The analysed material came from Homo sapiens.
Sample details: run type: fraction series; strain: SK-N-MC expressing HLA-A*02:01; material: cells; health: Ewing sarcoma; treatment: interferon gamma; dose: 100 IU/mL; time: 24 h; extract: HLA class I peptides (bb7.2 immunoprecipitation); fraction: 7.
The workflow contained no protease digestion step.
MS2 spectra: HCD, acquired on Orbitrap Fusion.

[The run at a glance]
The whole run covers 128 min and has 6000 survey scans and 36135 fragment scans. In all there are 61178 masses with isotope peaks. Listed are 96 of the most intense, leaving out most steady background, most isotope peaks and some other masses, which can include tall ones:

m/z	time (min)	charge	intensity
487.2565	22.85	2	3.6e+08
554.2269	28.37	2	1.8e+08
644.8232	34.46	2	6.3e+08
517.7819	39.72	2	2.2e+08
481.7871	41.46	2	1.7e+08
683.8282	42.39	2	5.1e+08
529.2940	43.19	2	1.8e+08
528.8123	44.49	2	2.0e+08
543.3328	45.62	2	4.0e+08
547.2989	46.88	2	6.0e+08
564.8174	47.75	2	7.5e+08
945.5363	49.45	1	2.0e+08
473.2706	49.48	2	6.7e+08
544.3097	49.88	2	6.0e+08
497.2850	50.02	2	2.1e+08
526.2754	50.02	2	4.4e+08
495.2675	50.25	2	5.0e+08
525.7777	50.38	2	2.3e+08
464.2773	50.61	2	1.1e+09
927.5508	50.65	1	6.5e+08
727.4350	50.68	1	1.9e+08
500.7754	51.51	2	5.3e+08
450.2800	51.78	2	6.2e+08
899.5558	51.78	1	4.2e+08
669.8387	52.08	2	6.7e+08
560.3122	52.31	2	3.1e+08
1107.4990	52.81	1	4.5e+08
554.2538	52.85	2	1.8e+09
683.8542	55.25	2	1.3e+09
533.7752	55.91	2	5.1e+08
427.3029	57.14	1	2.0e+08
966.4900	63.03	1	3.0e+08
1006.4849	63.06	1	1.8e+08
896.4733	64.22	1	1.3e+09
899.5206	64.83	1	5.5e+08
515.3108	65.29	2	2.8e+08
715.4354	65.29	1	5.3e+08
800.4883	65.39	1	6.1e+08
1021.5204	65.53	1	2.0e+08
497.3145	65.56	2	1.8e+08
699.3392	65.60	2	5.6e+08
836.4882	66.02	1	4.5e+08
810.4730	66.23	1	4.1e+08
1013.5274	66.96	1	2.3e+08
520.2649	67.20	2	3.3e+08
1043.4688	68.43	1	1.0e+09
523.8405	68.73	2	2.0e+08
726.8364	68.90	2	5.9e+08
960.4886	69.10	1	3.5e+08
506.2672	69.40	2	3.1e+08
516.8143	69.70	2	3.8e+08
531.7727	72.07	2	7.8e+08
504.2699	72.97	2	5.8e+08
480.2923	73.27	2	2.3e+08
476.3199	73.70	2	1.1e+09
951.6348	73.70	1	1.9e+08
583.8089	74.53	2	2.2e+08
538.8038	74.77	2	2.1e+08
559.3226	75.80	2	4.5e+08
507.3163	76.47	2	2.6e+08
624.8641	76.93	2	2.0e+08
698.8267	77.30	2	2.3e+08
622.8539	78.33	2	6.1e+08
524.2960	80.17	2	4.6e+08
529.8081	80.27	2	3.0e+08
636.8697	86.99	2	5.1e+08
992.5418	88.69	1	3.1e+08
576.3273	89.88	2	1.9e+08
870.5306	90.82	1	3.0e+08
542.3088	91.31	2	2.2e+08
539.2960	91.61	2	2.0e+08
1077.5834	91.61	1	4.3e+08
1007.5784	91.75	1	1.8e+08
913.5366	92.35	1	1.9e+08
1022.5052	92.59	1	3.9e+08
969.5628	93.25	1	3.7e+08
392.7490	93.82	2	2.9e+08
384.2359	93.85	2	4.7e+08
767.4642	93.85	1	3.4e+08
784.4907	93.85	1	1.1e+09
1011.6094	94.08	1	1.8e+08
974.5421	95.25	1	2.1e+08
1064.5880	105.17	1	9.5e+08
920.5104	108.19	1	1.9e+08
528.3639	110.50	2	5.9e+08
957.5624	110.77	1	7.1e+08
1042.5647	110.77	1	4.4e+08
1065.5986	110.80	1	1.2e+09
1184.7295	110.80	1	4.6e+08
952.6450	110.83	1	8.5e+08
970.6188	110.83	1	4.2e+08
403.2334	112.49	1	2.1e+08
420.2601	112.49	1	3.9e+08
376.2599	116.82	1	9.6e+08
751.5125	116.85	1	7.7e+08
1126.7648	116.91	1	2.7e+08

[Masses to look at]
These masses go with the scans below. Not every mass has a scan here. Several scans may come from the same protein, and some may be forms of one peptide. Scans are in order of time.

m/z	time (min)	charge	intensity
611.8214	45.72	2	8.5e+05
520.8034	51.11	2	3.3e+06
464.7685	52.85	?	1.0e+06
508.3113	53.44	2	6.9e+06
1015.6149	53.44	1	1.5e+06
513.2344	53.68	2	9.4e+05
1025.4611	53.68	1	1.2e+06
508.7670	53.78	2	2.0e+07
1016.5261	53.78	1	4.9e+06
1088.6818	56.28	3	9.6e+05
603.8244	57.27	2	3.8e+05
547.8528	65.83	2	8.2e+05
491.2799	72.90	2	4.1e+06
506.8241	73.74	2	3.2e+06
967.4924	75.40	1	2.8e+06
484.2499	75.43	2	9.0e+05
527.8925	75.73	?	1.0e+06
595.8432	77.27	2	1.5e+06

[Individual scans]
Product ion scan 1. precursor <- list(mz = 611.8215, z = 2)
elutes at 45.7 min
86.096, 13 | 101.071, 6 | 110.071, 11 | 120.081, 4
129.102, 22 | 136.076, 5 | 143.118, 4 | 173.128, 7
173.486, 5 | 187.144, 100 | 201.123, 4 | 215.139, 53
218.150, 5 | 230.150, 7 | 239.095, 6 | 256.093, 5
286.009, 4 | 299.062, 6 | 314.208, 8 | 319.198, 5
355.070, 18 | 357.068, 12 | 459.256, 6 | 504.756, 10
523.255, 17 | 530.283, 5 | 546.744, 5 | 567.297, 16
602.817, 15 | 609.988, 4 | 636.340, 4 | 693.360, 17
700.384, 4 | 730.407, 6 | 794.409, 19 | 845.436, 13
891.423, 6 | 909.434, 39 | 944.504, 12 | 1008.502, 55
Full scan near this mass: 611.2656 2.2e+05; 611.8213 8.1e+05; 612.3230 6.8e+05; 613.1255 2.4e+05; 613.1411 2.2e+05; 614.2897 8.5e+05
Assignments: 218.150: y2 +KA, 319.198: y3 +T, 523.255: y5 +GM[Oxidation], 636.340: y6 +I, 693.360: y7 +G, 794.409: y8 +T, 909.434: y9 +D, 1008.502: y10 +V, 504.756: y10(2+), 215.139: b2 +TL, 314.208: b3 +V, 530.283: b5 +DT, 700.384: b7 +GI, 567.297: b11(2+), 201.123: y2-NH3, 459.256: y5-CH4SO, 730.407: y8-CH4SO, 845.436: y9-CH4SO, 891.423: y9-H2O, 944.504: y10-CH4SO, 187.144: a2, 602.817: p-H2O(2+), 230.150: int(TK), 86.096: immonium L/I
Ranked matches:
1. TLVDTGIGM[Oxidation]TKA (60%)
2. TIVDTGIGM[Oxidation]TKA (40%)
These differ only by I and L, which have the same mass.
Protein: Heat shock protein HSP 90-beta (HSP90AB1, P08238) (or a close relative)

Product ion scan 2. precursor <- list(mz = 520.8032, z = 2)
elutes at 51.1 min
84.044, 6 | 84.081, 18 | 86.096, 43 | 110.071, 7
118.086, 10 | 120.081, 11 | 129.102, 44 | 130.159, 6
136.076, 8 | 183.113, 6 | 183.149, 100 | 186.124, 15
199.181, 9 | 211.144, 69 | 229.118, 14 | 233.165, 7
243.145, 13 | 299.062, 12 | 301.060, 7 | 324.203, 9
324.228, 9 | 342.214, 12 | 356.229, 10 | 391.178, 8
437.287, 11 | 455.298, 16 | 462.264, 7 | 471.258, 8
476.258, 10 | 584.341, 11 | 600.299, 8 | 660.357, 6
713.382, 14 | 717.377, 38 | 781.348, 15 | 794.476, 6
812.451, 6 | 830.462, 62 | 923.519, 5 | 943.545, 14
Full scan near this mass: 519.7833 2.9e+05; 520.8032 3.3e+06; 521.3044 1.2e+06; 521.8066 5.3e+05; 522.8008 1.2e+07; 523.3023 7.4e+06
Assignments: 118.086: y1 +V, 660.357: y6, 717.377: y7 +G, 830.462: y8 +I, 943.545: y9 +L, 211.144: b2 +PL, 324.228: b3 +I, 794.476: b8, 923.519: b9 +E, 462.264: b9(2+), 229.118: y2-H2O, 812.451: y8-H2O, 183.149: a2, 186.124: int(GK), 243.145: int(GGK), 342.214: int(GGKV), 356.229: int(IGGK), 84.044: immonium E-H2O, 84.081: immonium K-NH3, 86.096: immonium L/I
Ranked matches:
1. PLIGGKVEEV (99%)
Protein: PH domain leucine-rich repeat-containing protein phosphatase 1 (PHLPP1, O60346)

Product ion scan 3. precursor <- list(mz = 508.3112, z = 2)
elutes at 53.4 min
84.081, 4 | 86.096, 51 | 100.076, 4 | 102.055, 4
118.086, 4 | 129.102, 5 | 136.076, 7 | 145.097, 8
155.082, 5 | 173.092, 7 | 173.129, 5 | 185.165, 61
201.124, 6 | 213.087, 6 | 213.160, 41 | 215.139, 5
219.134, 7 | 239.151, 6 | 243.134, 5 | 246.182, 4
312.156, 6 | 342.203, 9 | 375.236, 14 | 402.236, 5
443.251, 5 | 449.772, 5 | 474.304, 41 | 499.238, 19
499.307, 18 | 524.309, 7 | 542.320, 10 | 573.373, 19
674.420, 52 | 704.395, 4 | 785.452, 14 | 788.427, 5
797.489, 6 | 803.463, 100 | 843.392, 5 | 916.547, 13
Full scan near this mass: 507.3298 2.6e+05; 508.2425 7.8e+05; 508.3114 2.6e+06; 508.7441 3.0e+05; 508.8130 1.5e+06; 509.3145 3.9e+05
Assignments: 118.086: y1 +V, 219.134: y2 +T, 375.236: y3 +R, 474.304: y4 +V, 573.373: y5 +V, 674.420: y6 +T, 803.463: y7 +E, 402.236: y7(2+), 916.547: y8 +L, 213.160: b2 +VL, 342.203: b3 +E, 443.251: b4 +T, 542.320: b5 +V, 797.489: b7 +VR, 449.772: b8(2+) +T, 100.076: y1-H2O, 201.124: y2-H2O, 785.452: y7-H2O, 524.309: b5-H2O, 185.165: a2, 499.307: p-H2O(2+), 215.139: int(LE-CO), 243.134: int(LE), 86.096: immonium L/I, 102.055: immonium E
Ranked matches:
1. VLETVVRTV (99%)
Protein: Tetratricopeptide repeat protein 21B (TTC21B, Q7Z4L5)

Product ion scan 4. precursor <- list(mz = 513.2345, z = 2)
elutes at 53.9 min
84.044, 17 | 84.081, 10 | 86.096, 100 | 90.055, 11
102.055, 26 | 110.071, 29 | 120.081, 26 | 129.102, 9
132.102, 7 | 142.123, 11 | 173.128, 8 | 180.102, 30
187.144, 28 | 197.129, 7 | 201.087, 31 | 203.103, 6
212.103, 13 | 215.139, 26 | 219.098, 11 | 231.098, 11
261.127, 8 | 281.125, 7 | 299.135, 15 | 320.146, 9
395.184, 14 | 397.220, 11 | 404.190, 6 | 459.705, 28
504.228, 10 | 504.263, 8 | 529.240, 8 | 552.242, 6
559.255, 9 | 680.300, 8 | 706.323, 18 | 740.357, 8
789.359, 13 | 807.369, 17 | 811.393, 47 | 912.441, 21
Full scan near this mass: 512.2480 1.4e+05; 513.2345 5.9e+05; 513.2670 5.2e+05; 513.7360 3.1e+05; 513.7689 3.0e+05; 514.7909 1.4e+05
Assignments: 90.055: y1 +A, 219.098: y2 +E, 320.146: y3 +T, 261.127: b2 +LM[Oxidation], 559.255: b5 +PNS, 706.323: b6 +F, 807.369: b7 +T, 201.087: y2-H2O, 197.129: b2-CH4SO, 789.359: b7-H2O, 504.228: p-H2O(2+), 281.125: int(PNS-H2O), 299.135: int(PNS), 84.044: immonium E-H2O, 86.096: immonium L/I, 102.055: immonium E, 120.081: immonium F
Ranked matches:
1. LM[Oxidation]PNSFTEA (95%)
Protein: Protein PRR14L (PRR14L, Q5THK1)

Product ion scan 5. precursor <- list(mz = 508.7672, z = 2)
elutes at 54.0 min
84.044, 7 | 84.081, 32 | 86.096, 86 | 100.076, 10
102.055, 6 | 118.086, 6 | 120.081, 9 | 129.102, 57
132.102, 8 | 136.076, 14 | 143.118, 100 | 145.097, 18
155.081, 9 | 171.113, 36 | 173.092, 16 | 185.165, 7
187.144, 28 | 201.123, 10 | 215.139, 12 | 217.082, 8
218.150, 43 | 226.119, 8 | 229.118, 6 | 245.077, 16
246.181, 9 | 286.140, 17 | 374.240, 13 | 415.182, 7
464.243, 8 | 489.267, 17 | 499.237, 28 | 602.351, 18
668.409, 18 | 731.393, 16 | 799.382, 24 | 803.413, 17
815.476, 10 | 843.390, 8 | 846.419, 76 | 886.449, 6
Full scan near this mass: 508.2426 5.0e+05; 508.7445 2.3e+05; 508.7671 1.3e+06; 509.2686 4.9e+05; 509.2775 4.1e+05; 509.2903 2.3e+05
Assignments: 218.150: y2 +KA, 374.240: y4 +GV, 489.267: y5 +D, 602.351: y6 +L, 731.393: y7 +E, 846.419: y8 +D, 171.113: b2 +GL, 286.140: b3 +D, 415.182: b4 +E, 799.382: b8, 464.243: b9(2+) +K, 201.123: y2-NH3, 143.118: a2, 217.082: int(DE-CO), 229.118: int(LD), 245.077: int(DE), 84.044: immonium E-H2O, 84.081: immonium K-NH3, 86.096: immonium L/I, 102.055: immonium E
Ranked matches:
1. GLDELDGVKA (99%)
Protein: Protein PRR14L (PRR14L, Q5THK1)

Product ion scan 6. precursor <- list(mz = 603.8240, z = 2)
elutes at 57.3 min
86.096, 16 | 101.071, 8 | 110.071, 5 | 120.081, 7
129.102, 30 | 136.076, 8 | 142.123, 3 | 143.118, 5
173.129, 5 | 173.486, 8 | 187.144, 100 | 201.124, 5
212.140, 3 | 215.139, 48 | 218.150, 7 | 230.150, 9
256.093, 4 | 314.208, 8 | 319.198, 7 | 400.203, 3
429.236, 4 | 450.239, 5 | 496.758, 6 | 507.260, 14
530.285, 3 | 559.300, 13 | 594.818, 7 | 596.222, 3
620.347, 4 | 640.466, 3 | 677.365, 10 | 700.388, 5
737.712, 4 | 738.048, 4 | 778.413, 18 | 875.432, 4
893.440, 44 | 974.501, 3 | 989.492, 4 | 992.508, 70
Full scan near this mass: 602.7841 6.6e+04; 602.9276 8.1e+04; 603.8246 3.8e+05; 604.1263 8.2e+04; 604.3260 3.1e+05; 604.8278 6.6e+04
Assignments: 218.150: y2 +KA, 319.198: y3 +T, 450.239: y4 +M, 507.260: y5 +G, 620.347: y6 +I, 677.365: y7 +G, 778.413: y8 +T, 893.440: y9 +D, 992.508: y10 +V, 496.758: y10(2+), 215.139: b2 +TL, 314.208: b3 +V, 429.236: b4 +D, 530.285: b5 +T, 700.388: b7 +GI, 989.492: b10 +GMT, 559.300: b11(2+) +K, 201.124: y2-NH3, 875.432: y9-H2O, 974.501: y10-H2O, 187.144: a2, 594.818: p-H2O(2+), 212.140: int(TK-H2O), 230.150: int(TK), 86.096: immonium L/I
Ranked matches:
1. TLVDTGIGMTKA (60%)
2. TIVDTGIGMTKA (40%)
These differ only by I and L, which have the same mass.
Protein: Heat shock protein HSP 90-beta (HSP90AB1, P08238) (or a close relative)

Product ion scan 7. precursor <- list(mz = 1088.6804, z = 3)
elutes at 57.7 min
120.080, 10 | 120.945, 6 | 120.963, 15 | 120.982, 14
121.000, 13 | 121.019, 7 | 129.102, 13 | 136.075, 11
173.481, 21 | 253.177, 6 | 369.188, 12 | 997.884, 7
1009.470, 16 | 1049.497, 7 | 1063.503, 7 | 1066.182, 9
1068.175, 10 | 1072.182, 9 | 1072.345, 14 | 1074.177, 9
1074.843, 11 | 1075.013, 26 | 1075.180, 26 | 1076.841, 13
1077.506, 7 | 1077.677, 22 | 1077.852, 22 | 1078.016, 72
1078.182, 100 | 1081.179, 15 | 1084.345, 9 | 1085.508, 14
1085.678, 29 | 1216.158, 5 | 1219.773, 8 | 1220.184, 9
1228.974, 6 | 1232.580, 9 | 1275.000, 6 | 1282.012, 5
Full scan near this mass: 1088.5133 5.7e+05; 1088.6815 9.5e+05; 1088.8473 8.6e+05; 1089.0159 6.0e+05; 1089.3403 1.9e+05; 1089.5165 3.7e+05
Assignments: none
Ranked matches: unidentified

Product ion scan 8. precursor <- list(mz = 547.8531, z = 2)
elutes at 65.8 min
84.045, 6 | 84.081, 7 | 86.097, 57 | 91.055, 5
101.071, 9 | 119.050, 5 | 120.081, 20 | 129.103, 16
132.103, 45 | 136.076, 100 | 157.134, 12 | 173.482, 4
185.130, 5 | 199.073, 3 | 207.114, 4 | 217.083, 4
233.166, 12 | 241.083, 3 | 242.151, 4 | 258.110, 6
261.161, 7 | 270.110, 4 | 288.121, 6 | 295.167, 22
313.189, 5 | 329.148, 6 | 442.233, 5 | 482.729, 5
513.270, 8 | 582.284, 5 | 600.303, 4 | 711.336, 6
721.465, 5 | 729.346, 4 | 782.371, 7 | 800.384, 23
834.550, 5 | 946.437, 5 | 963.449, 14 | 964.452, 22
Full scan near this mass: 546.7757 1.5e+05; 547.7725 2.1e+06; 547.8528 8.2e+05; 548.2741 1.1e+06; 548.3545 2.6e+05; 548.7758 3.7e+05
Assignments: 132.103: y1 +L, 295.167: y2 +Y, 721.465: y6, 834.550: y7 +I, 261.161: b2 +FL, 233.166: a2, 84.081: immonium K-NH3, 86.097: immonium L/I, 120.081: immonium F, 136.076: immonium Y
Ranked matches:
1. FLIAKVKYL (95%)
Protein: Tetratricopeptide repeat protein 21B (TTC21B, Q7Z4L5)
Probable co-eluting peptide: ALQEASEAYL (2+), giving 185.130: b2, 313.189: b3, 442.233: b4, 513.270: b5, 582.284: y5, 600.303: b6, 729.346: b7, 800.384: b8, 963.449: b9

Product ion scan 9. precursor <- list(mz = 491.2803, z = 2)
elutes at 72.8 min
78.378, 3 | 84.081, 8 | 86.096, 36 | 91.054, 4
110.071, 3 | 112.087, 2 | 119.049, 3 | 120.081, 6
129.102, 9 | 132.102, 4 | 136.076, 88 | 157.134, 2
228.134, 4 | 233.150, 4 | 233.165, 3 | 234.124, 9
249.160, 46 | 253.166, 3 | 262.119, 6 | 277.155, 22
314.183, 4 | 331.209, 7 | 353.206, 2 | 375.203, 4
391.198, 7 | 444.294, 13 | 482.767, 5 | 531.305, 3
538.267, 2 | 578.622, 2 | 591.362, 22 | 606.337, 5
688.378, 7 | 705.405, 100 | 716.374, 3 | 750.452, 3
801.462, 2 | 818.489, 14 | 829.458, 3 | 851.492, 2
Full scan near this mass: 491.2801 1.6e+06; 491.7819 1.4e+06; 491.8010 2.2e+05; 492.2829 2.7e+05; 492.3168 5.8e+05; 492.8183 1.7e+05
Assignments: 331.209: y3 +RGV, 444.294: y4 +I, 591.362: y5 +F, 705.405: y6 +N, 353.206: y6(2+), 818.489: y7 +L, 277.155: b2 +YL, 391.198: b3 +N, 538.267: b4 +F, 314.183: y3-NH3, 688.378: y6-NH3, 801.462: y7-NH3, 249.160: a2, 482.767: p-NH3(2+), 228.134: int(LN), 234.124: int(NF-CO), 262.119: int(NF), 375.203: int(LNF), 531.305: int(NFIR), 86.096: immonium L/I, 112.087: immonium R-NH3, 120.081: immonium F, 136.076: immonium Y
Ranked matches:
1. YLNFIRGV (99%)
Protein: Heat shock protein HSP 90-beta (HSP90AB1, P08238) (or a close relative)

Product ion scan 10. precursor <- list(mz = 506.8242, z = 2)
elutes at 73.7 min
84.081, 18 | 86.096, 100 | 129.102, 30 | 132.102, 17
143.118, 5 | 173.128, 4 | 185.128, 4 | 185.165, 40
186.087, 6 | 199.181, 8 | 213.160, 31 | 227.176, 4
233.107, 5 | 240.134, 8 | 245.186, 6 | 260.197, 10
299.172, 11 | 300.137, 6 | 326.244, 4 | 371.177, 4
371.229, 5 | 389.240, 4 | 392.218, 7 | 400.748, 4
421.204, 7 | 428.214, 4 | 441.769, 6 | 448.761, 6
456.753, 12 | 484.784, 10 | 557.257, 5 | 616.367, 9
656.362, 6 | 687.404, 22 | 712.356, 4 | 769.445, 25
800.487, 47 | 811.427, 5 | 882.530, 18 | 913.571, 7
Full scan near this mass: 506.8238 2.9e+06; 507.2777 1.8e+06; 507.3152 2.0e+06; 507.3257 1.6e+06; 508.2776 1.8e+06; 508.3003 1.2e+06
Assignments: 132.102: y1 +L, 260.197: y2 +K, 389.240: y3 +E, 616.367: y5 +NL, 687.404: y6 +A, 800.487: y7 +I, 400.748: y7(2+), 913.571: y8 +L, 213.160: b2 +VL, 326.244: b3 +I, 371.229: y3-H2O, 185.165: a2, 185.128: int(IA), 186.087: int(AN), 199.181: int(LI-CO), 227.176: int(LI), 299.172: int(IAN), 428.214: int(ANLE), 84.081: immonium K-NH3, 86.096: immonium L/I
Ranked matches:
1. VLIANLEKL (99%)
Protein: Protein zyg-11 homolog A (ZYG11A, Q6WRX3)

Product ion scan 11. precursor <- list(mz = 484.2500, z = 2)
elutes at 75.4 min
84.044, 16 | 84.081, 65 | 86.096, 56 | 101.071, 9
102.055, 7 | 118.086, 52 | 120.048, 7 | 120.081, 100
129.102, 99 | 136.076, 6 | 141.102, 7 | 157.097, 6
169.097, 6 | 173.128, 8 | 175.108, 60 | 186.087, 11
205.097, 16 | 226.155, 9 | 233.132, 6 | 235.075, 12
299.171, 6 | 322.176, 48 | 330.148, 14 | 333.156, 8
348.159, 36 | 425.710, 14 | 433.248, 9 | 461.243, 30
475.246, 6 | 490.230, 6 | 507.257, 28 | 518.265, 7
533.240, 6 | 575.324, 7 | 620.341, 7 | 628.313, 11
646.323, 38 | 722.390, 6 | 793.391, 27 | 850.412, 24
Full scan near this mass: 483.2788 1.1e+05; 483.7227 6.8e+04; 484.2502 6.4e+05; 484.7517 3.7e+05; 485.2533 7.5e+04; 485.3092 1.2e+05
Assignments: 118.086: y1 +V, 175.108: y2 +G, 322.176: y3 +F, 507.257: y5 +GQ, 620.341: y6 +I, 348.159: b3 +ISM[Oxidation], 461.243: b4 +I, 518.265: b5 +G, 646.323: b6 +Q, 793.391: b7 +F, 850.412: b8 +G, 157.097: y2-H2O, 490.230: y5-NH3, 330.148: b3-H2O, 628.313: b6-H2O, 173.128: a2, 433.248: a4, 475.246: p-H2O(2+), 186.087: int(GQ), 205.097: int(FG), 235.075: int(SM[Oxidation]), 299.171: int(IGQ), 333.156: int(GQF), 84.044: immonium Q-NH3, 86.096: immonium L/I, 101.071: immonium Q, 120.081: immonium F
Ranked matches:
1. ISM[Oxidation]IGQFGV (99%)
Protein: Heat shock protein HSP 90-beta (HSP90AB1, P08238) (or a close relative)

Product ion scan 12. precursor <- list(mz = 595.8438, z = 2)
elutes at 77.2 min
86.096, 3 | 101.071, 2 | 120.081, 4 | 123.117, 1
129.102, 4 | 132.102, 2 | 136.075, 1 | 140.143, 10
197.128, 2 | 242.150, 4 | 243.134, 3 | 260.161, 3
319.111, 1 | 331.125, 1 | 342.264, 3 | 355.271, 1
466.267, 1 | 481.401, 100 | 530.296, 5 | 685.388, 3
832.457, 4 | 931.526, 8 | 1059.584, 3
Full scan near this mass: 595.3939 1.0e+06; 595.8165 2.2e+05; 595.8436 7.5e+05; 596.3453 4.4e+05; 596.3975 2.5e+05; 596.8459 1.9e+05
Assignments: 132.102: y1 +I, 260.161: y2 +Q, 355.271: b3 +KLL, 685.388: b6 +SQD, 832.457: b7 +F, 931.526: b8 +V, 466.267: b8(2+), 1059.584: b9 +Q, 530.296: b9(2+), 242.150: y2-H2O, 243.134: y2-NH3, 331.125: int(SQD), 86.096: immonium L/I, 101.071: immonium Q, 120.081: immonium F
Ranked matches:
1. KLLSQDFVQI (99%)
Protein: Probable ATP-dependent RNA helicase DDX6 (DDX6, P26196)

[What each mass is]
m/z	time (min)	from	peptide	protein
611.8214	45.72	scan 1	TLVDTGIGM[Oxidation]TKA (I or L uncertain)	HSP90AB1 (or a close relative)
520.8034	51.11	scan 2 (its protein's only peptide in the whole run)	PLIGGKVEEV	PHLPP1 (rests on one peptide)
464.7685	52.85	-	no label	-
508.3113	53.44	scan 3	VLETVVRTV	TTC21B
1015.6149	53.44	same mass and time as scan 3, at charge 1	VLETVVRTV	TTC21B
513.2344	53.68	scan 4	LM[Oxidation]PNSFTEA	PRR14L
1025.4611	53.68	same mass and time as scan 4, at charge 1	LM[Oxidation]PNSFTEA	PRR14L
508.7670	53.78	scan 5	GLDELDGVKA	PRR14L
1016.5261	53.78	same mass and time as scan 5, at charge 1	GLDELDGVKA	PRR14L
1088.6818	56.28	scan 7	no label	-
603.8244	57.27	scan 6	TLVDTGIGMTKA (I or L uncertain)	HSP90AB1 (or a close relative)
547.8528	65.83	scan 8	FLIAKVKYL	TTC21B
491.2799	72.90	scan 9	YLNFIRGV	HSP90AB1 (or a close relative)
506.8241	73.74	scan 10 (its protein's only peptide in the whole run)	VLIANLEKL	ZYG11A (rests on one peptide)
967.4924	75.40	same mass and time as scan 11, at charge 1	ISM[Oxidation]IGQFGV	HSP90AB1 (or a close relative)
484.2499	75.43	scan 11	ISM[Oxidation]IGQFGV	HSP90AB1 (or a close relative)
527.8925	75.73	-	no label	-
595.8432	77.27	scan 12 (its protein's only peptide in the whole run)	KLLSQDFVQI	DDX6 (rests on one peptide)

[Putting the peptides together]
- Scans 1, 6, 9 and 11: 3 peptides of Heat shock protein HSP 90-beta (HSP90AB1, P08238). These scans cover residues 85-96, 123-131 and 373-380 of its 724 residues. Each could also come from a close relative.
- Scans 3 and 8: 2 peptides of Tetratricopeptide repeat protein 21B (TTC21B, Q7Z4L5). These scans cover residues 480-488 and 496-504 of its 1316 residues.
- Scans 4 and 5: 2 peptides of Protein PRR14L (PRR14L, Q5THK1). These scans cover residues 459-467 and 1977-1986 of its 2151 residues.